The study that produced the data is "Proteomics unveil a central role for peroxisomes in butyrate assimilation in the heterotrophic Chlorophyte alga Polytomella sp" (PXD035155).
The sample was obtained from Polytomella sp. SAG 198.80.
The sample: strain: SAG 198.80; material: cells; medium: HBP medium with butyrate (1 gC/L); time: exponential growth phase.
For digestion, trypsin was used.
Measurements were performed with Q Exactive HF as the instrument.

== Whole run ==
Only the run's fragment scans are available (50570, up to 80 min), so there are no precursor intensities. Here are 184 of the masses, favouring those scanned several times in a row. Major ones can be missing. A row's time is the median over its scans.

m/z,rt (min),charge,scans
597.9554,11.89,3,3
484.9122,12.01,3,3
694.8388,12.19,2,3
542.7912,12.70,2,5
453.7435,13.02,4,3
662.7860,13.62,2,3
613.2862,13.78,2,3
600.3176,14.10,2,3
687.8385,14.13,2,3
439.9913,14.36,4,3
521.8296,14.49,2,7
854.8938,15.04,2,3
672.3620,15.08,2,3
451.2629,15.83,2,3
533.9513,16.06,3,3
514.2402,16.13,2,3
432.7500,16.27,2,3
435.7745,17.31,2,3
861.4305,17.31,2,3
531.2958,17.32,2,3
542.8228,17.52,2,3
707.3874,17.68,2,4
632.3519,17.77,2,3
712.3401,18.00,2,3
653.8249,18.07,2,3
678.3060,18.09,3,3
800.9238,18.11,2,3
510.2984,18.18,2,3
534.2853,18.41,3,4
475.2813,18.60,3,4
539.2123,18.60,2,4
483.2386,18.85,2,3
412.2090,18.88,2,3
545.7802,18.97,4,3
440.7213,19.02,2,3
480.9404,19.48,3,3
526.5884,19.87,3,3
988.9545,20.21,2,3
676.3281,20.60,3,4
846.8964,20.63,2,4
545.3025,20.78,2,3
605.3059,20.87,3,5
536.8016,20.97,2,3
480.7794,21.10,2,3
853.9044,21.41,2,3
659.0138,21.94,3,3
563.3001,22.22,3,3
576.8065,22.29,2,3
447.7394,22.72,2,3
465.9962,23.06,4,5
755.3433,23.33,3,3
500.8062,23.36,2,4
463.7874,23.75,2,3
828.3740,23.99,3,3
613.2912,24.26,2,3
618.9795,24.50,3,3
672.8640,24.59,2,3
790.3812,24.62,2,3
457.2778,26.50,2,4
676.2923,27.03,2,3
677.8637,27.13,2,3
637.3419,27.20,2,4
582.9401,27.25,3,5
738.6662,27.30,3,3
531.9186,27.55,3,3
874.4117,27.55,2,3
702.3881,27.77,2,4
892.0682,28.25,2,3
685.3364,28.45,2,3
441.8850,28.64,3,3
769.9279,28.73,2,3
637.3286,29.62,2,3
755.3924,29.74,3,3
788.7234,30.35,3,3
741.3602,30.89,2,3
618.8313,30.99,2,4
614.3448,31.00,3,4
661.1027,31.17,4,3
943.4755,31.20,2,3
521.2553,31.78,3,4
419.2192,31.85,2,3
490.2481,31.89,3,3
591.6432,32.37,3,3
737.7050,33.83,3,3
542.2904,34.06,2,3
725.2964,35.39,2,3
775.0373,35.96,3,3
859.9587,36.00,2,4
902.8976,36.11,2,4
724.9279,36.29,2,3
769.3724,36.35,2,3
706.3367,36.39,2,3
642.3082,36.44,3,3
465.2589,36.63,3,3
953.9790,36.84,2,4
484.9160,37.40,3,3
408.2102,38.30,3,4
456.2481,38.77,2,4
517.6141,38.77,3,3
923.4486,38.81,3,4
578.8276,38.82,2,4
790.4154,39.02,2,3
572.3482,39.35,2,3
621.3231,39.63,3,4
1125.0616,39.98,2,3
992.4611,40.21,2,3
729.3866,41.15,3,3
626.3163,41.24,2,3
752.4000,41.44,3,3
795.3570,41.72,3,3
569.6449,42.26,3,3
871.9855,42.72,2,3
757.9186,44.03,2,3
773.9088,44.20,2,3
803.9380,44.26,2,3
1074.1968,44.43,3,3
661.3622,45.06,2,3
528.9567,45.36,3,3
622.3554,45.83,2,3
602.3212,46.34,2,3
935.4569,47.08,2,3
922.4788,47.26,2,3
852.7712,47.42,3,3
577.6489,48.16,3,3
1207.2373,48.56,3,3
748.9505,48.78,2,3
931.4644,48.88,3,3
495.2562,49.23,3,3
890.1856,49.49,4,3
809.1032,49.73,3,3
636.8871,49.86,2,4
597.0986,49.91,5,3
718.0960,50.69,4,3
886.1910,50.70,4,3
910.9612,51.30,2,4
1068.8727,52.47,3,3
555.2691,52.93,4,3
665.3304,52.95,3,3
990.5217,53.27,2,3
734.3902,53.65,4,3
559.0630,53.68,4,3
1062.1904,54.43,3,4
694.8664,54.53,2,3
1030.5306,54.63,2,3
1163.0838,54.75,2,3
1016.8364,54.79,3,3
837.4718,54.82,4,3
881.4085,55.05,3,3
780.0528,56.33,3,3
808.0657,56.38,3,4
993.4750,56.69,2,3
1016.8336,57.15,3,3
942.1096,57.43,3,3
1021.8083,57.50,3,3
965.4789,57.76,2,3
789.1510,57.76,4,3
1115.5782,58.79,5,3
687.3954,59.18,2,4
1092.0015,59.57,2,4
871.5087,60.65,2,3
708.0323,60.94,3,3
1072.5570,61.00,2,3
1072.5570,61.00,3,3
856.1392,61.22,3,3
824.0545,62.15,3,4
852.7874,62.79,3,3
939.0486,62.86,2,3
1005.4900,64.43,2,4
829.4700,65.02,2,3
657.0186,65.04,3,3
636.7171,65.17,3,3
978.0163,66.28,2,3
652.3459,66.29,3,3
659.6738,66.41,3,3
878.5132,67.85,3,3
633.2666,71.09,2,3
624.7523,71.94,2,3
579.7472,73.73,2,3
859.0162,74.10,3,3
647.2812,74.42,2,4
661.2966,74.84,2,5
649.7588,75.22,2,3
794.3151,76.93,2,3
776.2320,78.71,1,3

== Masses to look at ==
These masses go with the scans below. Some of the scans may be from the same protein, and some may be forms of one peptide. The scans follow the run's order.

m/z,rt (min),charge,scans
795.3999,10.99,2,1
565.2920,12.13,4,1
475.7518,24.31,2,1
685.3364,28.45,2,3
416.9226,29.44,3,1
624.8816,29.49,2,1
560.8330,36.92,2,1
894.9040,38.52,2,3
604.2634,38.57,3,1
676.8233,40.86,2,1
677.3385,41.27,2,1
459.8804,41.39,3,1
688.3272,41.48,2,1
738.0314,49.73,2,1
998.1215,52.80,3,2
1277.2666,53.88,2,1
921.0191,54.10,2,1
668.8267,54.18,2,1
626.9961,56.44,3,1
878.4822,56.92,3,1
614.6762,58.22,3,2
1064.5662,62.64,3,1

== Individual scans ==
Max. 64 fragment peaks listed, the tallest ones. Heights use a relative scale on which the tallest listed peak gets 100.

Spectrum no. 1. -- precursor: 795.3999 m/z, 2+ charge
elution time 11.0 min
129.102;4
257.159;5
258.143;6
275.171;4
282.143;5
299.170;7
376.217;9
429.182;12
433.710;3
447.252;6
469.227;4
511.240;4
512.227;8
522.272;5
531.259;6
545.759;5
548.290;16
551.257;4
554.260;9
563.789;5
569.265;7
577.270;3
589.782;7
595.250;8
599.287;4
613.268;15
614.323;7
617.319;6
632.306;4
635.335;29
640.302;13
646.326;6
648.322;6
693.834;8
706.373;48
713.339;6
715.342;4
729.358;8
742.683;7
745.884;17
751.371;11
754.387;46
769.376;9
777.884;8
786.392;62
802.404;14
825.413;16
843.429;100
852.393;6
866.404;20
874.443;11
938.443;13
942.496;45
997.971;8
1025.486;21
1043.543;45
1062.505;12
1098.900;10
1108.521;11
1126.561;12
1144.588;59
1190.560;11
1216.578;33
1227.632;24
First choice: QGLM[Oxidation]TTVHASTATQK
Probability: 99%
Also possible: none
From: Glyceraldehyde-3-phosphate dehydrogenase (PPAR00522_LOCUS9514, A0A7S0V1G1, Polytomella parva)
Explained peaks: 843.429 -> y8; 786.392 -> p-H2O++; 1144.588 -> y11; 706.373 -> y7; 942.496 -> y9; 1043.543 -> y10; 635.335 -> y6; 1227.632 -> y12-CH4SO; 866.404 -> b8-H2O; 825.413 -> y8-H2O; 938.443 -> b9-NH3; 429.182 -> b4-NH3; 376.217 -> y3; 729.358 -> b7-H2O; 299.170 -> b3; 646.326 -> y12++; 617.319 -> y6-H2O; 258.143 -> y2-NH3; 713.339 -> b14-H2O++; 447.252 -> y4; 522.272 -> y10++; 563.789 -> y11-H2O++; 282.143 -> b3-NH3; 257.159 -> y2-H2O; 129.102 -> y1-H2O; 469.227 -> b9-H2O++; 599.287 -> b12-NH3++; 275.171 -> y2; 433.710 -> b8-H2O++

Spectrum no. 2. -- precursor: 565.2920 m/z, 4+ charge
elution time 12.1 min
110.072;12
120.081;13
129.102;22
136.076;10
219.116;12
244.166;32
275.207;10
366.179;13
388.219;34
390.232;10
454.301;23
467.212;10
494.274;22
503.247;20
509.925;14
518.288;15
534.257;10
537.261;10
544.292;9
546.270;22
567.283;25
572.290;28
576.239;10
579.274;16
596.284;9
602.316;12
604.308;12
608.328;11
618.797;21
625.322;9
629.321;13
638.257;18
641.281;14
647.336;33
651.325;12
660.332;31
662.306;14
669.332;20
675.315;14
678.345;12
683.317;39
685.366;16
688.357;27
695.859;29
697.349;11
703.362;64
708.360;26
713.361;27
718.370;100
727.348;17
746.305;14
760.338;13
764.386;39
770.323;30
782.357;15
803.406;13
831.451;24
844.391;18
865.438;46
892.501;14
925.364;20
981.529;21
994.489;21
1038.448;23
First choice: QGLMTTVHASTATQKTVDGPSK
Probability: 90%
Also possible: none
From: Glyceraldehyde-3-phosphate dehydrogenase (PPAR00522_LOCUS9514, A0A7S0V1G1, Polytomella parva)
Explained peaks: 703.362 -> y7; 764.386 -> y15++; 388.219 -> y4; 660.332 -> y13++; 695.859 -> y14++; 713.361 -> b7-H2O; 831.451 -> y8; 129.102 -> y1-H2O; 503.247 -> y5; 509.925 -> y15+++; 602.316 -> y6; 110.072 -> immonium H

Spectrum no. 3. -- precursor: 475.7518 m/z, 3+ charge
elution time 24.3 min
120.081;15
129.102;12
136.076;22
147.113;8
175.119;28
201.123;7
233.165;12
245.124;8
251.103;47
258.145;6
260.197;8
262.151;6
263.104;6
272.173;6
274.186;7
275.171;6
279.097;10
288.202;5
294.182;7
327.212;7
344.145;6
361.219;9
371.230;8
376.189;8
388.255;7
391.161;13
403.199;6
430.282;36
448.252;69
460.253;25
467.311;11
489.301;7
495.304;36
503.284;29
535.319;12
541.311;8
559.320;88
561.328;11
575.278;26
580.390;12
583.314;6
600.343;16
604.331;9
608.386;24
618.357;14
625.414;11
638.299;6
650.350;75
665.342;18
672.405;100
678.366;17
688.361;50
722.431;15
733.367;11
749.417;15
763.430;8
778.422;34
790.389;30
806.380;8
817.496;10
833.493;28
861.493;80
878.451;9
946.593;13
First choice: unassigned

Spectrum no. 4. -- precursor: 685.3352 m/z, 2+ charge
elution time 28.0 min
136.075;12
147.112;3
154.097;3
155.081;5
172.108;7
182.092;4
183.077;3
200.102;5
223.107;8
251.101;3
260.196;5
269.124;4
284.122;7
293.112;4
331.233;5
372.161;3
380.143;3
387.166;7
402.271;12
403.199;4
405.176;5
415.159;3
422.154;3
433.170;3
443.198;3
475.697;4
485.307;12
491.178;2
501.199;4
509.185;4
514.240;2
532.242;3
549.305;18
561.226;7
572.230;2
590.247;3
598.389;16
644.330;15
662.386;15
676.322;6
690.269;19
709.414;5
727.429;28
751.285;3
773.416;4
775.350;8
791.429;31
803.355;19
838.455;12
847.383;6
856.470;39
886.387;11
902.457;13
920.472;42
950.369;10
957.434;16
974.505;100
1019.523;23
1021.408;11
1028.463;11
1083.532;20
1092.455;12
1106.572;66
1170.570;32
First choice: QASYEEIM[Oxidation]AALK
Probability: 99%
Also possible: none
From: Glyceraldehyde-3-phosphate dehydrogenase (PPAR00522_LOCUS9514, A0A7S0V1G1, Polytomella parva)
Explained peaks: 1106.572 -> y10-CH4SO; 920.472 -> y8; 856.470 -> y8-CH4SO; 1170.570 -> y10; 791.429 -> y7; 727.429 -> y7-CH4SO; 1083.532 -> y9; 803.355 -> b7-H2O; 690.269 -> b6-H2O; 549.305 -> y5; 598.389 -> y6-CH4SO; 662.386 -> y6; 902.457 -> y8-H2O; 485.307 -> y5-CH4SO; 136.075 -> immonium Y; 402.271 -> y4; 1092.455 -> b10-H2O; 561.226 -> b5-H2O; 172.108 -> a2; 331.233 -> y3; 200.102 -> b2; 260.196 -> y2; 269.124 -> b3-H2O; 403.199 -> internal-IM[Oxidation]AA; 773.416 -> y7-H2O; 182.092 -> b2-H2O; 509.185 -> internal-SYEE; 433.170 -> b4-NH3; 380.143 -> internal-SYE; 422.154 -> internal-YEE; 147.112 -> y1; 183.077 -> b2-NH3

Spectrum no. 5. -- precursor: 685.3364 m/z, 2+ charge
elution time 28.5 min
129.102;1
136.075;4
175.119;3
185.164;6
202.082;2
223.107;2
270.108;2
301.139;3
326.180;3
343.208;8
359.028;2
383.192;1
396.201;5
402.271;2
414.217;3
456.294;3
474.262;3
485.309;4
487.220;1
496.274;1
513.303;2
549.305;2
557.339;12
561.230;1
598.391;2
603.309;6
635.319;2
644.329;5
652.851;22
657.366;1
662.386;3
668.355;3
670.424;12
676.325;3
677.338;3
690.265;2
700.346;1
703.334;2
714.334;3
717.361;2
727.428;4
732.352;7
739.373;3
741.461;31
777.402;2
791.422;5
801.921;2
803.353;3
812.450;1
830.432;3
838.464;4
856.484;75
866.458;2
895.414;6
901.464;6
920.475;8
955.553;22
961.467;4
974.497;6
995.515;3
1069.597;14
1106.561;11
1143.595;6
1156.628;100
Same precursor as scan 4 and at about the same time. The peaks in common include that scan's y4, y5, y6, y7 and y8.
First choice: QASYEEIM[Oxidation]AALK
Probability: 90%
Also possible: none
From: Glyceraldehyde-3-phosphate dehydrogenase (PPAR00522_LOCUS9514, A0A7S0V1G1, Polytomella parva)
Explained peaks: 920.475 -> y8; 791.422 -> y7; 727.428 -> y7-CH4SO; 485.309 -> y5-CH4SO; 136.075 -> immonium Y; 803.353 -> b7-H2O; 676.325 -> p-H2O++; 662.386 -> y6; 270.108 -> b3-NH3; 549.305 -> y5; 690.265 -> b6-H2O; 598.391 -> y6-CH4SO; 402.271 -> y4; 561.230 -> b5-H2O; 129.102 -> y1-H2O

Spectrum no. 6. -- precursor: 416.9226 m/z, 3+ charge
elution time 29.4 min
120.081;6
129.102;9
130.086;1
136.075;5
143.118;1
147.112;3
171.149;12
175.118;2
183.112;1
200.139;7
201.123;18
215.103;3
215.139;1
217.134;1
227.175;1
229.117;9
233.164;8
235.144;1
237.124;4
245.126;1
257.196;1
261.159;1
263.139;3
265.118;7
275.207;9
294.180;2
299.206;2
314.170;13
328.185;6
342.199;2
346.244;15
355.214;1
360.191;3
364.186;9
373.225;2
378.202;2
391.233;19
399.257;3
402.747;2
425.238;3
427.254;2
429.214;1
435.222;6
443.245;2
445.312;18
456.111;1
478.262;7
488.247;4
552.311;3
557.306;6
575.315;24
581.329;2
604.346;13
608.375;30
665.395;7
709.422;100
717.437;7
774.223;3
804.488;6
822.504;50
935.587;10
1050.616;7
First choice: VVDLITYVAKK
Probability: 99%
Also possible: none
From: Glyceraldehyde-3-phosphate dehydrogenase (PPAR00522_LOCUS9514, A0A7S0V1G1, Polytomella parva)
Explained peaks: 709.422 -> y6; 822.504 -> y7; 608.375 -> y5; 201.123 -> internal-DL-CO; 445.312 -> y4; 346.244 -> y3; 314.170 -> b3; 171.149 -> a2; 935.587 -> y8; 229.117 -> internal-DL; 364.186 -> internal-TYV; 275.207 -> y2; 129.102 -> y1-H2O; 265.118 -> internal-TY; 1050.616 -> y9; 200.139 -> internal-AK; 804.488 -> y7-H2O; 328.185 -> internal-VDL; 435.222 -> internal-TYVA; 136.075 -> immonium Y; 237.124 -> internal-TY-CO; 360.191 -> internal-ITY-H2O; 147.112 -> y1; 263.139 -> internal-YV; 399.257 -> a4; 215.103 -> internal-VD; 342.199 -> internal-DLI; 427.254 -> b4; 299.206 -> internal-VAK; 378.202 -> internal-ITY; 402.747 -> y7-H2O++; 257.196 -> y2-H2O; 130.086 -> y1-NH3; 235.144 -> internal-YV-CO; 227.175 -> internal-LI; 215.139 -> internal-IT; 355.214 -> y6++

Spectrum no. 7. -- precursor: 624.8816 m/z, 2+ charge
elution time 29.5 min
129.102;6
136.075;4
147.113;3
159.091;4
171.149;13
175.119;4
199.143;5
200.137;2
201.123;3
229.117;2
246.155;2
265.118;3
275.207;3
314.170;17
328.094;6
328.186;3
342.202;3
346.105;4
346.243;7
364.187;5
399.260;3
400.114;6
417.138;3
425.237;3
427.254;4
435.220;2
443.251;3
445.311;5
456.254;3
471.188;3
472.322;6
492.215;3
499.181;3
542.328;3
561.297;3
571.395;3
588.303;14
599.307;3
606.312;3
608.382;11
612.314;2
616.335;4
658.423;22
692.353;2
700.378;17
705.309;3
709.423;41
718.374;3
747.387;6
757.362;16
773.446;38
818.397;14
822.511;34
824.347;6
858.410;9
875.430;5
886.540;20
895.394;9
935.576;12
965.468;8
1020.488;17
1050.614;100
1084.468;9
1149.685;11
The same neutral mass as scan 6, at another charge and at about the same time. Shared peaks include that scan's b4, y1, y2, y3, y4, y6, y7 and y9.
First choice: VVDLITYVAKK
Probability: 99%
Also possible: none
From: Glyceraldehyde-3-phosphate dehydrogenase (PPAR00522_LOCUS9514, A0A7S0V1G1, Polytomella parva)
Explained peaks: 1050.614 -> y9; 709.423 -> y6; 822.511 -> y7; 314.170 -> b3; 171.149 -> a2; 1149.685 -> y10; 346.243 -> y3; 129.102 -> y1-H2O; 199.143 -> b2; 445.311 -> y4; 364.187 -> internal-TYV; 136.075 -> immonium Y; 427.254 -> b4; 275.207 -> y2; 201.123 -> internal-DL-CO; 399.260 -> a4; 342.202 -> internal-DLI; 443.251 -> internal-DLIT; 147.113 -> y1; 328.186 -> internal-VDL; 265.118 -> internal-TY; 200.137 -> internal-AK; 229.117 -> internal-DL; 435.220 -> internal-TYVA

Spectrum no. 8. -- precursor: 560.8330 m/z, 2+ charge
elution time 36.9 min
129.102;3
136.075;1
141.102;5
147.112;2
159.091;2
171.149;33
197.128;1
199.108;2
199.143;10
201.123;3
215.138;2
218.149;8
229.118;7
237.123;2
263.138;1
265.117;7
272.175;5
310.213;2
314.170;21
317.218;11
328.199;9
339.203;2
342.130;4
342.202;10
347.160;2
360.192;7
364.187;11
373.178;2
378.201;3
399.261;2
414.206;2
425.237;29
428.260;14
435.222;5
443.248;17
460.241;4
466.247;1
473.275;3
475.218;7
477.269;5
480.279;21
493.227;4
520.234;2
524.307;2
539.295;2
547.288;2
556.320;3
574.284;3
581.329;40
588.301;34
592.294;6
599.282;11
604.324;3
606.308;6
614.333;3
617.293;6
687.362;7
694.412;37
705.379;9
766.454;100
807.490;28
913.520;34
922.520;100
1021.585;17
Relative to scan 6, the neutral mass is about 128.09 Da lighter. Recurring here: that scan's b3 and y1. Moved by the same mass: that scan's y3 to 218.149 (y2 here), y4 to 317.218 (y3 here), y5 to 480.279 (y4 here), y6 to 581.329 (y5 here), y7 to 694.412 (y6 here).
First choice: VVDLITYVAK
Probability: 99%
Also possible: none
From: Glyceraldehyde-3-phosphate dehydrogenase (PPAR00522_LOCUS9514, A0A7S0V1G1, Polytomella parva)
Explained peaks: 922.520 -> y8; 581.329 -> y5; 694.412 -> y6; 171.149 -> a2; 807.490 -> y7; 314.170 -> b3; 480.279 -> y4; 443.248 -> internal-DLIT; 1021.585 -> y9; 317.218 -> y3; 364.187 -> internal-TYV; 342.202 -> internal-DLI; 199.143 -> b2; 218.149 -> y2; 360.192 -> internal-ITY-H2O; 229.118 -> internal-DL; 265.117 -> internal-TY; 477.269 -> internal-ITYV; 435.222 -> internal-TYVA; 378.201 -> internal-ITY; 201.123 -> y2-NH3; 129.102 -> y1-H2O; 237.123 -> internal-TY-CO; 215.138 -> internal-IT; 147.112 -> y1; 263.138 -> internal-YV; 197.128 -> internal-IT-H2O; 136.075 -> immonium Y

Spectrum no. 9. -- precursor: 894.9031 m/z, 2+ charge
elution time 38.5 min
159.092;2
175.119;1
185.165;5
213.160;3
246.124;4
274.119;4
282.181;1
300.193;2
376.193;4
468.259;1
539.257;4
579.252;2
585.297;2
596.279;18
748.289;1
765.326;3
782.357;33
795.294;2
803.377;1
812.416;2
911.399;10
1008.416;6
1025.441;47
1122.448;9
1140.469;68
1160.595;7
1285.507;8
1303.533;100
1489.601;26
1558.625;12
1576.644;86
First choice: LVSWYDNEWGYSNR
Probability: 99%
Also possible: none
From: Glyceraldehyde-3-phosphate dehydrogenase (PPAR00522_LOCUS9514, A0A7S0V1G1, Polytomella parva)
Explained peaks: 1303.533 -> y10; 1576.644 -> y12; 1140.469 -> y9; 1025.441 -> y8; 782.357 -> y6; 1489.601 -> y11; 596.279 -> y5; 1558.625 -> y12-H2O; 911.399 -> y7; 1008.416 -> y8-NH3; 185.165 -> a2; 376.193 -> y3; 274.119 -> internal-SW; 539.257 -> y4; 246.124 -> internal-SW-CO; 213.160 -> b2; 765.326 -> y6-NH3; 159.092 -> immonium W; 300.193 -> b3; 579.252 -> y5-NH3; 468.259 -> b4-H2O; 175.119 -> y1; 282.181 -> b3-H2O

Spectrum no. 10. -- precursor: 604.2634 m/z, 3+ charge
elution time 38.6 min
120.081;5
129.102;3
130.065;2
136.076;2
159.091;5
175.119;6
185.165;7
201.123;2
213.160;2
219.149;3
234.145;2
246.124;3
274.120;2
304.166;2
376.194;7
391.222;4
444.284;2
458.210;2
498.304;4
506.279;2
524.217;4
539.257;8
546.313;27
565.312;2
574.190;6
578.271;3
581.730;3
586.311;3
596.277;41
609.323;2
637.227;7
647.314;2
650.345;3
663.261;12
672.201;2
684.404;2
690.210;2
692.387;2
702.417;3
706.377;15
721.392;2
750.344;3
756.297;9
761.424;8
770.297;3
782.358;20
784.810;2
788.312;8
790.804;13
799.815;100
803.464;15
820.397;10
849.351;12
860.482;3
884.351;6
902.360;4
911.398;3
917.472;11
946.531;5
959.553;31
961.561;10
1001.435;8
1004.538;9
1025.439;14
Relative to scan 9, this peptide measures about 21.98 Da heavier. Shared peaks include scan 9's b2, y1, y3, y4, y5, y6, y7 and y8.
First choice: LVSWYDNEWGYSNR + a sodium ion in place of a proton (+21.982 Da) (site open)
Probability: 90%
Also possible: none
From: Glyceraldehyde-3-phosphate dehydrogenase (PPAR00522_LOCUS9514, A0A7S0V1G1, Polytomella parva)
Explained peaks: 799.815 -> y12++; 596.277 -> y5; 782.358 -> y6; 1025.439 -> y8; 790.804 -> y12-H2O++; 663.261 -> y10++; 849.351 -> y13++; 756.297 -> y11++; 539.257 -> y4; 185.165 -> a2; 376.194 -> y3; 574.190 -> internal-SWYD[Cation:Na]; 175.119 -> y1; 159.091 -> immonium W; 578.271 -> y5-H2O; 911.398 -> y7; 581.730 -> y9++; 246.124 -> internal-SW-CO; 136.076 -> immonium Y; 213.160 -> b2; 274.120 -> internal-SW

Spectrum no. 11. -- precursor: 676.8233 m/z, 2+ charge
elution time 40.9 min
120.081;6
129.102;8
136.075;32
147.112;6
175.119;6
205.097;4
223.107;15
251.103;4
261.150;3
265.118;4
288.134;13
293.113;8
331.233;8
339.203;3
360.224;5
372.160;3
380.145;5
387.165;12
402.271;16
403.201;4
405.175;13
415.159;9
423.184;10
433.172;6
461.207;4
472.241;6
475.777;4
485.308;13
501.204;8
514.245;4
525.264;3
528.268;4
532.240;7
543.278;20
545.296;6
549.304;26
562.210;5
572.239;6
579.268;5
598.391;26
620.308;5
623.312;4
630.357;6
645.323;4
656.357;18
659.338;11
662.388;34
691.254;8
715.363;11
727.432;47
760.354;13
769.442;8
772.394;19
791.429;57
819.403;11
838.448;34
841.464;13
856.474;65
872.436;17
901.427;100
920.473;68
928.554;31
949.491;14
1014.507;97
Compared with scan 4, the neutral mass is about 17.02 Da lighter. Recurring here: scan 4's y1, y3, y4, y5, y6, y7 and y8.
First choice: [Gln->pyro-Glu]-QASYEEIM[Oxidation]AALK
Probability: 99%
Also possible: none
From: Glyceraldehyde-3-phosphate dehydrogenase (PPAR00522_LOCUS9514, A0A7S0V1G1, Polytomella parva)
Explained peaks: 920.473 -> y8; 856.474 -> y8-CH4SO; 791.429 -> y7; 727.432 -> y7-CH4SO; 662.388 -> y6; 136.075 -> immonium Y; 549.304 -> y5; 598.391 -> y6-CH4SO; 402.271 -> y4; 485.308 -> y5-CH4SO; 405.175 -> a4; 415.159 -> b4-H2O; 691.254 -> b6; 331.233 -> y3; 129.102 -> y1-H2O; 147.112 -> y1; 433.172 -> b4; 562.210 -> b5; 380.145 -> internal-SYE; 403.201 -> internal-IM[Oxidation]AA; 461.207 -> internal-EIM[Oxidation]A

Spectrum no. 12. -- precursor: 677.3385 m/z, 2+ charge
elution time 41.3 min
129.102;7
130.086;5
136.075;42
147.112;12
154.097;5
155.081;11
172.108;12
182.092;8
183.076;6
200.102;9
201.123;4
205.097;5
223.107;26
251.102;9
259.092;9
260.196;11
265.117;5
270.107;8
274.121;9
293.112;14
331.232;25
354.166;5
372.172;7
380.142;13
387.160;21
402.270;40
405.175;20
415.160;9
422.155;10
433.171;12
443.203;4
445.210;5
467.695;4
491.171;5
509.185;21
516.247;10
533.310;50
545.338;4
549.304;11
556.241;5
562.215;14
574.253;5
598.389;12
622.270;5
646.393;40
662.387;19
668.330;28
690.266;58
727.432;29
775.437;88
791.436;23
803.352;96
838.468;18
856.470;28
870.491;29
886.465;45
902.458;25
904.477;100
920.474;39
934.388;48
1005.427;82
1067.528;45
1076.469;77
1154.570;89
Relative to scan 4, this peptide measures about 15.99 Da lighter. Recurring here: that scan's b2, y1, y2, y3 and y4. Shifted by that mass: that scan's y5 to 533.310, y6 to 646.393, y7 to 775.437, y8 to 904.477, y10 to 1154.570.
First choice: QASYEEIMAALK
Probability: 99%
Also possible: none
From: Glyceraldehyde-3-phosphate dehydrogenase (PPAR00522_LOCUS9514, A0A7S0V1G1, Polytomella parva)
Explained peaks: 904.477 -> y8; 803.352 -> b7-H2O; 1154.570 -> y10; 775.437 -> y7; 1005.427 -> b9-H2O; 1076.469 -> b10-H2O; 690.266 -> b6-H2O; 533.310 -> y5; 934.388 -> b8-H2O; 886.465 -> y8-H2O; 136.075 -> immonium Y; 402.270 -> y4; 646.393 -> y6; 668.330 -> p-H2O++; 223.107 -> internal-SY-CO; 331.232 -> y3; 509.185 -> internal-SYEE; 293.112 -> internal-YE; 562.215 -> b5-NH3; 380.142 -> internal-SYE; 147.112 -> y1; 172.108 -> a2; 433.171 -> b4-NH3; 260.196 -> y2; 422.155 -> internal-YEE; 251.102 -> internal-SY; 200.102 -> b2; 274.121 -> internal-MAA; 259.092 -> internal-EE; 182.092 -> b2-H2O; 270.107 -> b3-NH3; 129.102 -> y1-H2O; 183.076 -> b2-NH3; 130.086 -> y1-NH3; 445.210 -> internal-EIMA; 265.117 -> internal-YE-CO

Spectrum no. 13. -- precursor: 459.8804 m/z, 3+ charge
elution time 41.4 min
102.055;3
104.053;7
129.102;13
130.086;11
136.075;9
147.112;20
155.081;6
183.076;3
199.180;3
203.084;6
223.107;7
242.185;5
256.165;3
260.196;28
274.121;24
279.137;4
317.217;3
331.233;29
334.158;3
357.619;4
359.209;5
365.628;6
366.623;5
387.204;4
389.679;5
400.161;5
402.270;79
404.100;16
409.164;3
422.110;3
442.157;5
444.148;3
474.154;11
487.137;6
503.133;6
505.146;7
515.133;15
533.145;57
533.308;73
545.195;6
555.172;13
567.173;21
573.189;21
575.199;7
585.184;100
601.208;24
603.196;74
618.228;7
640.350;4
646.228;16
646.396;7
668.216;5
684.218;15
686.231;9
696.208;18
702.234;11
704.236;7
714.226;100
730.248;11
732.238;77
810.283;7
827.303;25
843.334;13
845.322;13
Relative to scan 12, the neutral mass is about 23.96 Da heavier. Recurring here: that scan's y1, y2, y3, y4, y5 and y6.
First choice: QASYEEIMAALK plus an aluminium ion in place of three protons (+23.958 Da), site not determined
Probability: 90%
Also possible: none
From: Glyceraldehyde-3-phosphate dehydrogenase (PPAR00522_LOCUS9514, A0A7S0V1G1, Polytomella parva)
Explained peaks: 585.184 -> b5-H2O; 714.226 -> b6-H2O; 402.270 -> y4; 732.238 -> b6; 603.196 -> b5; 533.308 -> y5; 533.145 -> internal-SYE[Cation:Al]E; 331.233 -> y3; 260.196 -> y2; 274.121 -> internal-MAA; 147.112 -> y1; 404.100 -> internal-SYE[Cation:Al]; 845.322 -> b7; 129.102 -> y1-H2O; 130.086 -> y1-NH3; 136.075 -> immonium Y; 646.396 -> y6; 575.199 -> a5; 104.053 -> immonium M; 203.084 -> internal-MA; 242.185 -> y2-H2O; 387.204 -> internal-IMAA; 102.055 -> immonium E; 183.076 -> b2-NH3; 256.165 -> internal-AAL

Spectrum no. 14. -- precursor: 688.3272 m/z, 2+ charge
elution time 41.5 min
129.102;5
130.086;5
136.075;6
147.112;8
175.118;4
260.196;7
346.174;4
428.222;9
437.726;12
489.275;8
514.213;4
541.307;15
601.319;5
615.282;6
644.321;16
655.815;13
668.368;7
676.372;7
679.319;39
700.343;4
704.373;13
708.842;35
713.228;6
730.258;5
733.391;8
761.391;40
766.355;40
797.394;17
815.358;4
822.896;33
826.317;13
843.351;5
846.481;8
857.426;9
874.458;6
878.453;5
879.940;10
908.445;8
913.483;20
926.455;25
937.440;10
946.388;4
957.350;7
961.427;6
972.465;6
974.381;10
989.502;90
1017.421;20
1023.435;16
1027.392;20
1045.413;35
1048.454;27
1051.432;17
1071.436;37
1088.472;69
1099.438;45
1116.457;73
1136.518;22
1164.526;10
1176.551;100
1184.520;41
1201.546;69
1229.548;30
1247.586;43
Against scan 12, the neutral mass is about 21.98 Da heavier. The peaks in common include that scan's y1 and y2. Moved by the same mass: scan 12's y8 to 926.455, y10 to 1176.551.
First choice: QASYEEIMAALK with a sodium ion in place of a proton (+21.982 Da); the site is not settled
Probability: 90%
Also possible: none
From: Glyceraldehyde-3-phosphate dehydrogenase (PPAR00522_LOCUS9514, A0A7S0V1G1, Polytomella parva)
Explained peaks: 1176.551 -> y10; 1116.457 -> b10; 1201.546 -> a11; 1099.438 -> b10-NH3; 1247.586 -> y11; 679.319 -> p-H2O++; 1045.413 -> b9; 1229.548 -> b11; 926.455 -> y8; 1017.421 -> a9; 826.317 -> b7-NH3; 974.381 -> b8; 147.112 -> y1; 908.445 -> y8-H2O; 260.196 -> y2; 957.350 -> b8-NH3; 136.075 -> immonium Y; 713.228 -> b6-NH3; 615.282 -> y11-H2O++; 843.351 -> b7; 730.258 -> b6; 129.102 -> y1-H2O; 130.086 -> y1-NH3; 946.388 -> a8

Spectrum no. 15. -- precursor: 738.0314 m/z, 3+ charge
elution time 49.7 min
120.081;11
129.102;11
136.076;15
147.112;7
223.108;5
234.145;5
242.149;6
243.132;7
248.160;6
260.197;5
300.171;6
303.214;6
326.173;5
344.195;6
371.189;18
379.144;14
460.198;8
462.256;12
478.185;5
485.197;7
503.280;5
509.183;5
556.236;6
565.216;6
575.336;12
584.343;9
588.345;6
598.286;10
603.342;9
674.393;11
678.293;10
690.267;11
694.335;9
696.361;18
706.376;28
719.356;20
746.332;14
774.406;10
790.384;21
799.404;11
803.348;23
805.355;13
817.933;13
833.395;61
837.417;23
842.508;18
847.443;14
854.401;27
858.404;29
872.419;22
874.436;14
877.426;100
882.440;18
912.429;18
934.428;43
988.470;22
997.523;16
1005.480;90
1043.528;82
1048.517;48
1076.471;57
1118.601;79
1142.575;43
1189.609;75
First choice: QASYEEIMAALKSASENELK
Probability: 90%
Also possible: none
From: Glyceraldehyde-3-phosphate dehydrogenase (PPAR00522_LOCUS9514, A0A7S0V1G1, Polytomella parva)
Explained peaks: 877.426 -> y8; 1118.601 -> y10; 1076.471 -> b10-H2O; 803.348 -> b7-H2O; 790.384 -> y7; 719.356 -> y6; 912.429 -> b17++; 696.361 -> y13++; 136.076 -> immonium Y; 129.102 -> y1-H2O; 690.267 -> b6-H2O; 147.112 -> y1; 509.183 -> internal-SYEE; 260.197 -> y2; 503.280 -> y4

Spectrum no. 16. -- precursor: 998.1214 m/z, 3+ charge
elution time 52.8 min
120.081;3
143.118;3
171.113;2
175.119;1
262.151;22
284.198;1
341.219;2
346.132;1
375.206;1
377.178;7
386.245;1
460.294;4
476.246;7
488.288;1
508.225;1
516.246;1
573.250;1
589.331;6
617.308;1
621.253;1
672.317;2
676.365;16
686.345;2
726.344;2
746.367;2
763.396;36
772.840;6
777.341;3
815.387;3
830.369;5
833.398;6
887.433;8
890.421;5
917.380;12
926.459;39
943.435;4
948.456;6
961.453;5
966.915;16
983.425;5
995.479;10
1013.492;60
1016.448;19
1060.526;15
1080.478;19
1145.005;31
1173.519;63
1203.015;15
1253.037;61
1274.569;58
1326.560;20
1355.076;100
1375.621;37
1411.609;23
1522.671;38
First choice: GILGFTDEQVVSSDFTTC[Carbamidomethyl]SYSSIVDSR, carrying a sodium ion in place of a proton (+21.982 Da) at an undetermined site
Probability: 90%
Also possible: none
From: Glyceraldehyde-3-phosphate dehydrogenase (PPAR00522_LOCUS9514, A0A7S0V1G1, Polytomella parva)
Explained peaks: 1355.076 -> y24++; 1173.519 -> y10; 1253.037 -> y22++; 1013.492 -> y9; 1274.569 -> y11; 926.459 -> y8; 1522.671 -> y13; 1375.621 -> y12; 763.396 -> y7; 1145.005 -> y20++; 1411.609 -> y25++; 262.151 -> y2; 1326.560 -> y23++; 1016.448 -> y18++; 1080.478 -> y19++; 676.365 -> y6; 966.915 -> y17++; 1060.526 -> b10; 917.380 -> y16++; 995.479 -> y9-H2O; 377.178 -> y3; 476.246 -> y4; 589.331 -> b6; 833.398 -> b8; 961.453 -> b9; 943.435 -> b9-H2O; 460.294 -> a5; 815.387 -> b8-H2O; 143.118 -> a2; 120.081 -> immonium F; 746.367 -> y7-NH3; 171.113 -> b2; 341.219 -> b4; 686.345 -> b7-H2O; 284.198 -> b3; 175.119 -> y1; 488.288 -> b5

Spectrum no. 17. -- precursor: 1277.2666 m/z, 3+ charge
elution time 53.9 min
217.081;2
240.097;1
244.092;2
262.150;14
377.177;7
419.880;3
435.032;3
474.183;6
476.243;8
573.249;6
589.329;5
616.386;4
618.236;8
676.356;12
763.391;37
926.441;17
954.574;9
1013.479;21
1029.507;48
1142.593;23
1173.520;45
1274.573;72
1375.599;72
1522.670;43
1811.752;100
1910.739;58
First choice: SASENELKGILGFTDEQVVSSDFTTC[Carbamidomethyl]SYSSIVDSR selected as M+1
Probability: 90%
Also possible: none
From: Glyceraldehyde-3-phosphate dehydrogenase (PPAR00522_LOCUS9514, A0A7S0V1G1, Polytomella parva)
Explained peaks: 1811.752 -> y16; 1375.599 -> y12; 1274.573 -> y11; 1029.507 -> b10; 1173.520 -> y10; 1522.670 -> y13; 763.391 -> y7; 1142.593 -> b11; 1013.479 -> y9; 926.441 -> y8; 262.150 -> y2; 676.356 -> y6; 618.236 -> b6; 476.243 -> y4; 377.177 -> y3; 589.329 -> y5; 244.092 -> internal-EN; 217.081 -> internal-SE

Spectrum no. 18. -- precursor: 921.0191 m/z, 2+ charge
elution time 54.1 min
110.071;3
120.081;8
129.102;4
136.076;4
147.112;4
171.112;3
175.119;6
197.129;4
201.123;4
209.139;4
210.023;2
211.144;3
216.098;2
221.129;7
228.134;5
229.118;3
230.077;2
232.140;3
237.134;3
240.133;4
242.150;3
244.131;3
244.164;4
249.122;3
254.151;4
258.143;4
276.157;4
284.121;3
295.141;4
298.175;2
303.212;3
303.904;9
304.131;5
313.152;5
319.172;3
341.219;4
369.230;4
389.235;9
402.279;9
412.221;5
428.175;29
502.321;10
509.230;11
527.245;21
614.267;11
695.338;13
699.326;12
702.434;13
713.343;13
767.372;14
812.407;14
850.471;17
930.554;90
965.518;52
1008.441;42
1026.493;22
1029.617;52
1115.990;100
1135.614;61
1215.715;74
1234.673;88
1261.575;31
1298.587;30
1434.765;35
First choice: VPTNDVSVVDLTVLLEK
Probability: 99%
Also possible: none
From: Glyceraldehyde-3-phosphate dehydrogenase (PPAR00522_LOCUS9514, A0A7S0V1G1, Polytomella parva)
Explained peaks: 930.554 -> y8; 1215.715 -> y11; 1029.617 -> y9; 1434.765 -> b14-H2O; 428.175 -> internal-PTND; 1026.493 -> b10; 527.245 -> b5; 812.407 -> b8; 695.338 -> b7-H2O; 713.343 -> b7; 702.434 -> y6; 509.230 -> b5-H2O; 502.321 -> y4; 389.235 -> y3; 313.152 -> internal-PTN; 412.221 -> b4; 276.157 -> y2; 197.129 -> b2; 295.141 -> internal-PTN-H2O; 129.102 -> y1-H2O; 258.143 -> y2-H2O; 147.112 -> y1; 298.175 -> b3

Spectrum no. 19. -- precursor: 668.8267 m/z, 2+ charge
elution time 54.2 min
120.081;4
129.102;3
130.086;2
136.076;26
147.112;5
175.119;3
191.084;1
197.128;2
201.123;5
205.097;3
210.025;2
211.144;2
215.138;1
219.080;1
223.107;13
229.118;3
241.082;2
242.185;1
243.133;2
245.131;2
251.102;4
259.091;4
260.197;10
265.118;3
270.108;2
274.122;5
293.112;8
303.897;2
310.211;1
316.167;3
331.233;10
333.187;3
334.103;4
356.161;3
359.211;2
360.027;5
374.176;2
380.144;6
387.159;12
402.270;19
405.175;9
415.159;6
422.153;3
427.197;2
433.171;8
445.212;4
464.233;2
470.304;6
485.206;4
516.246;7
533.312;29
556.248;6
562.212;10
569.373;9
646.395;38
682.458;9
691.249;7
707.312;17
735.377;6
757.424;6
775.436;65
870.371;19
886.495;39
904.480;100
Against scan 11, this peptide measures about 15.99 Da lighter. Shared peaks include that scan's b4, b5, b6, y1, y3 and y4. Moved by the same mass: scan 11's y5 to 533.312, y6 to 646.395, y7 to 775.436, y8 to 904.480.
First choice: [Gln->pyro-Glu]-QASYEEIMAALK
Probability: 99%
Also possible: none
From: Glyceraldehyde-3-phosphate dehydrogenase (PPAR00522_LOCUS9514, A0A7S0V1G1, Polytomella parva)
Explained peaks: 904.480 -> y8; 775.436 -> y7; 646.395 -> y6; 533.312 -> y5; 136.076 -> immonium Y; 402.270 -> y4; 223.107 -> internal-SY-CO; 260.197 -> y2; 562.212 -> b5; 331.233 -> y3; 405.175 -> a4; 433.171 -> b4; 293.112 -> internal-YE; 691.249 -> b6; 380.144 -> internal-SYE; 415.159 -> b4-H2O; 757.424 -> y7-H2O; 274.122 -> internal-MAA; 147.112 -> y1; 259.091 -> internal-EE; 445.212 -> internal-EIMA; 251.102 -> internal-SY; 422.153 -> internal-YEE; 316.167 -> internal-IMA; 356.161 -> internal-EIM-H2O; 265.118 -> internal-YE-CO; 129.102 -> y1-H2O; 243.133 -> internal-EI; 270.108 -> b3; 374.176 -> internal-EIM; 245.131 -> internal-IM; 241.082 -> internal-EE-H2O; 130.086 -> y1-NH3; 215.138 -> internal-EI-CO; 242.185 -> y2-H2O

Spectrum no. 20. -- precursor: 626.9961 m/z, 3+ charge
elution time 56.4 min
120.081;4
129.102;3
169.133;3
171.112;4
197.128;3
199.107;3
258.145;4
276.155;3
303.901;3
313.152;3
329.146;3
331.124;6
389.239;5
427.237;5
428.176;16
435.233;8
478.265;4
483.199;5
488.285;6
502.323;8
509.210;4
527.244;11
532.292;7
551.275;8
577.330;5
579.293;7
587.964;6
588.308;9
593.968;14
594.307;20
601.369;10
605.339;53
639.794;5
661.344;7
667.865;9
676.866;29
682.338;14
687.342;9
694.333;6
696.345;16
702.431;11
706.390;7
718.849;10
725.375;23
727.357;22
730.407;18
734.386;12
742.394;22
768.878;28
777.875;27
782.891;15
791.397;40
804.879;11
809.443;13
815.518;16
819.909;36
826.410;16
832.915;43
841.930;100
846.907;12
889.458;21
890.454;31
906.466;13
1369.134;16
Compared with scan 18, this peptide measures about 37.94 Da heavier. The peaks in common include scan 18's b2, b5, y2, y3, y4 and y6.
First choice: VPTNDVSVVDLTVLLEK + a calcium ion in place of two protons (+37.947 Da) (site open)
Probability: 90%
Also possible: none
From: Glyceraldehyde-3-phosphate dehydrogenase (PPAR00522_LOCUS9514, A0A7S0V1G1, Polytomella parva)
Explained peaks: 841.930 -> y15++; 832.915 -> y15-H2O++; 791.397 -> y14++; 890.454 -> y16++; 676.866 -> y12++; 725.375 -> y13-H2O++; 594.307 -> y16+++ isotope; 428.176 -> internal-PTND; 815.518 -> y7; 782.891 -> y14-NH3++; 593.968 -> y16+++; 734.386 -> y13++; 702.431 -> y6; 527.244 -> b5; 667.865 -> y12-H2O++; 502.323 -> y4; 331.124 -> internal-TND; 389.239 -> y3; 258.145 -> y2-H2O; 171.112 -> internal-PT-CO; 169.133 -> a2; 129.102 -> y1-H2O; 276.155 -> y2; 313.152 -> internal-PTN; 199.107 -> internal-PT; 197.128 -> b2; 329.146 -> internal-NDV

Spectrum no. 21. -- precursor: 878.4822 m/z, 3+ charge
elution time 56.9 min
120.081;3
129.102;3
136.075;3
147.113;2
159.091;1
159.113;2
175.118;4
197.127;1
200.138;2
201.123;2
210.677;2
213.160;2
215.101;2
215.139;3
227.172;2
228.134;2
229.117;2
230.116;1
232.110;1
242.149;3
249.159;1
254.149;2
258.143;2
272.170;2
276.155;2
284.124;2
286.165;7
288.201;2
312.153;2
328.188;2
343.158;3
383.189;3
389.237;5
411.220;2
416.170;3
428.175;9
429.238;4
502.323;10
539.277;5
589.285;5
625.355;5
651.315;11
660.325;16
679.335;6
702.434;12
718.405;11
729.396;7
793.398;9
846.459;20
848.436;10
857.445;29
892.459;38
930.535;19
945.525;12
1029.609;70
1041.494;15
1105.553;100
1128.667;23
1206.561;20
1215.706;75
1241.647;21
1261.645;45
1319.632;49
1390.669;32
Relative to scan 18, this peptide measures about 792.40 Da heavier. The peaks in common include scan 18's y1, y2, y3, y4, y6, y8, y9 and y11. Shifted by that mass: that scan's b5 to 1319.632 (b12 here).
First choice: LTGM[Oxidation]AFRVPTNDVSVVDLTVLLEK
Probability: 99%
Also possible: none
From: Glyceraldehyde-3-phosphate dehydrogenase (PPAR00522_LOCUS9514, A0A7S0V1G1, Polytomella parva)
Explained peaks: 1215.706 -> y11; 1029.609 -> y9; 1319.632 -> b12; 892.459 -> b8; 1128.667 -> y10; 930.535 -> y8; 660.325 -> b12++; 702.434 -> y6; 651.315 -> b12-H2O++; 502.323 -> y4; 793.398 -> b7; 428.175 -> internal-PTND; 729.396 -> b7-CH4SO; 389.237 -> y3; 215.139 -> b2; 120.081 -> immonium F; 129.102 -> y1-H2O; 254.149 -> b3-H2O; 201.123 -> internal-TV; 213.160 -> internal-VL; 147.113 -> y1; 258.143 -> y2-H2O; 276.155 -> y2; 229.117 -> internal-DL; 227.172 -> internal-LL; 215.101 -> internal-DV; 197.127 -> b2-H2O
Probably mixed in: ITDGALVVVDC[Carbamidomethyl]VEGVC[Carbamidomethyl]VQTETVLR, charge 3, m/z 878.11; its peaks: 175.118 -> y1; 288.201 -> y2; 718.405 -> y6; 846.459 -> y7; 945.525 -> y8; 1105.553 -> y9; 1261.645 -> y11

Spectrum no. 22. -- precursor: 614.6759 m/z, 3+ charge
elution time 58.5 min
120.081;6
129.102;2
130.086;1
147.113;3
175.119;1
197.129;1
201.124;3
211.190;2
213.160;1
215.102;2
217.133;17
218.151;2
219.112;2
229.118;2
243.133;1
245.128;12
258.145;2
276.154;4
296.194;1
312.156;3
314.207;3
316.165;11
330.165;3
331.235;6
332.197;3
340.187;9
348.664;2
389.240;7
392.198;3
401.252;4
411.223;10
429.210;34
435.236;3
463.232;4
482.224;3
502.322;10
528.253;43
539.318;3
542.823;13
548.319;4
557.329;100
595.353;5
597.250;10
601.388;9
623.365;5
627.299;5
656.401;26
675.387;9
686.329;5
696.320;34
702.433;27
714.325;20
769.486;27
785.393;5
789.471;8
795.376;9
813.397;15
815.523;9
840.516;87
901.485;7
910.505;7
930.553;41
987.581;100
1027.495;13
Compared with scan 18, the neutral mass is about 0.98 Da heavier. The peaks in common include that scan's b2, y1, y2, y3, y4, y6 and y8. Shifted by that mass: scan 18's b7 to 714.325, b8 to 813.397, b10 to 1027.495.
First choice: VPTN[Deamidated]DVSVVDLTVLLEK
Probability: 95%
Also possible: none
From: Glyceraldehyde-3-phosphate dehydrogenase (PPAR00522_LOCUS9514, A0A7S0V1G1, Polytomella parva)
Explained peaks: 930.553 -> y8; 696.320 -> b7-H2O; 702.433 -> y6; 714.325 -> b7; 813.397 -> b8; 1027.495 -> b10; 502.322 -> y4; 815.523 -> y7; 601.388 -> y5; 795.376 -> b8-H2O; 389.240 -> y3; 627.299 -> b6; 276.154 -> y2; 147.113 -> y1; 314.207 -> internal-LTV; 330.165 -> internal-DLT; 312.156 -> internal-DLT-H2O; 129.102 -> y1-H2O; 258.145 -> y2-H2O; 296.194 -> internal-LTV-H2O; 130.086 -> y1-NH3; 197.129 -> b2

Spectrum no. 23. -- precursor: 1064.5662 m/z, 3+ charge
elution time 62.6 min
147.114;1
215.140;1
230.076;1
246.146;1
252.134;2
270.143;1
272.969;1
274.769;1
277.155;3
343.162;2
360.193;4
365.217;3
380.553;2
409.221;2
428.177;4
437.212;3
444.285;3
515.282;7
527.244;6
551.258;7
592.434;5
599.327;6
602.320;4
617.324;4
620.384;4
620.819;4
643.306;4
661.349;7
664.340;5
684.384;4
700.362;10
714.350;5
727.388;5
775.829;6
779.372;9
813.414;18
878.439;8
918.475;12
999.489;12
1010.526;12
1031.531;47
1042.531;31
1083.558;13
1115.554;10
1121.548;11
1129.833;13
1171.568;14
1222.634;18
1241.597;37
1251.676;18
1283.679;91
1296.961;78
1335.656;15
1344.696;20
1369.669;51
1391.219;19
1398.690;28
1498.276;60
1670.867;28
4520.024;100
Relative to scan 20, this peptide measures about 1312.71 Da heavier. The peaks in common include scan 20's b5. Moved by the same mass, divided by the ion's charge: scan 20's y15++ to 1498.276 (y27++ here), y16+++ to 1031.531 (y28+++ here).
First choice: VPTNDVSVVDLTVLLEKQASYEEIM[Oxidation]AALK
Probability: 90%
Also possible: none
From: Glyceraldehyde-3-phosphate dehydrogenase (PPAR00522_LOCUS9514, A0A7S0V1G1, Polytomella parva)
Explained peaks: 1283.679 -> y23++; 1498.276 -> y27++; 1369.669 -> y12; 1031.531 -> y28+++; 1241.597 -> y11; 1222.634 -> b12-H2O; 1083.558 -> y9; 918.475 -> y16-NH3++; 527.244 -> b5; 428.177 -> internal-PTND; 147.114 -> y1
Probably mixed in: IVM[Oxidation]VGTLTGLQWGIYDAFK, charge 2, m/z 1064.56; its peaks: 360.193 -> b3; 365.217 -> y3; 643.306 -> y5; 813.414 -> y7; 999.489 -> y8

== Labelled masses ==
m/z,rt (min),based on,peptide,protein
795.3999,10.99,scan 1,QGLM[Oxidation]TTVHASTATQK,Glyceraldehyde-3-phosphate dehydrogenase (A0A7S0V1G1)
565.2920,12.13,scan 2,QGLMTTVHASTATQKTVDGPSK,Glyceraldehyde-3-phosphate dehydrogenase (A0A7S0V1G1)
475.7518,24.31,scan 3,no label,-
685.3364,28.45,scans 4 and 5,QASYEEIM[Oxidation]AALK,Glyceraldehyde-3-phosphate dehydrogenase (A0A7S0V1G1)
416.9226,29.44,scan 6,VVDLITYVAKK,Glyceraldehyde-3-phosphate dehydrogenase (A0A7S0V1G1)
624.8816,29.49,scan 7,VVDLITYVAKK,Glyceraldehyde-3-phosphate dehydrogenase (A0A7S0V1G1)
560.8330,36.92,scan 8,VVDLITYVAK,Glyceraldehyde-3-phosphate dehydrogenase (A0A7S0V1G1)
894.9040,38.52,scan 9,LVSWYDNEWGYSNR,Glyceraldehyde-3-phosphate dehydrogenase (A0A7S0V1G1)
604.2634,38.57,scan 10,"LVSWYDNEWGYSNR and a sodium ion in place of a proton (+21.982 Da), position not fixed by the fragments",Glyceraldehyde-3-phosphate dehydrogenase (A0A7S0V1G1)
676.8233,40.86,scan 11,[Gln->pyro-Glu]-QASYEEIM[Oxidation]AALK,Glyceraldehyde-3-phosphate dehydrogenase (A0A7S0V1G1)
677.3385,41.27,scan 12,QASYEEIMAALK,Glyceraldehyde-3-phosphate dehydrogenase (A0A7S0V1G1)
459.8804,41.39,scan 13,QASYEEIMAALK with an aluminium ion in place of three protons (+23.958 Da); the site is not settled,Glyceraldehyde-3-phosphate dehydrogenase (A0A7S0V1G1)
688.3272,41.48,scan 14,"QASYEEIMAALK, carrying a sodium ion in place of a proton (+21.982 Da) at an undetermined site",Glyceraldehyde-3-phosphate dehydrogenase (A0A7S0V1G1)
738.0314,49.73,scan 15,QASYEEIMAALKSASENELK,Glyceraldehyde-3-phosphate dehydrogenase (A0A7S0V1G1)
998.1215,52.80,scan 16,"GILGFTDEQVVSSDFTTC[Carbamidomethyl]SYSSIVDSR and a sodium ion in place of a proton (+21.982 Da), position not fixed by the fragments",Glyceraldehyde-3-phosphate dehydrogenase (A0A7S0V1G1)
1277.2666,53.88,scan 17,SASENELKGILGFTDEQVVSSDFTTC[Carbamidomethyl]SYSSIVDSR selected as M+1,Glyceraldehyde-3-phosphate dehydrogenase (A0A7S0V1G1)
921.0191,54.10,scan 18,VPTNDVSVVDLTVLLEK,Glyceraldehyde-3-phosphate dehydrogenase (A0A7S0V1G1)
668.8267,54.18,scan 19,[Gln->pyro-Glu]-QASYEEIMAALK,Glyceraldehyde-3-phosphate dehydrogenase (A0A7S0V1G1)
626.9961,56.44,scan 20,VPTNDVSVVDLTVLLEK with a calcium ion in place of two protons (+37.947 Da) (unlocalised),Glyceraldehyde-3-phosphate dehydrogenase (A0A7S0V1G1)
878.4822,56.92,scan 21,LTGM[Oxidation]AFRVPTNDVSVVDLTVLLEK,Glyceraldehyde-3-phosphate dehydrogenase (A0A7S0V1G1)
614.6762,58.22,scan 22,VPTN[Deamidated]DVSVVDLTVLLEK,Glyceraldehyde-3-phosphate dehydrogenase (A0A7S0V1G1)
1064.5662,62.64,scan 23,VPTNDVSVVDLTVLLEKQASYEEIM[Oxidation]AALK,Glyceraldehyde-3-phosphate dehydrogenase (A0A7S0V1G1)

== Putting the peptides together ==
- Scans 1, 2, 4, 5, 6, 7, 8, 9, 10, 11, 12, 13, 14, 15, 16, 17, 18, 19, 20, 21, 22 and 23: 12 peptides of Glyceraldehyde-3-phosphate dehydrogenase (PPAR00522_LOCUS9514, A0A7S0V1G1, Polytomella parva). These scans cover residues 200-221, 256-326 and 338-362 of its 366 residues.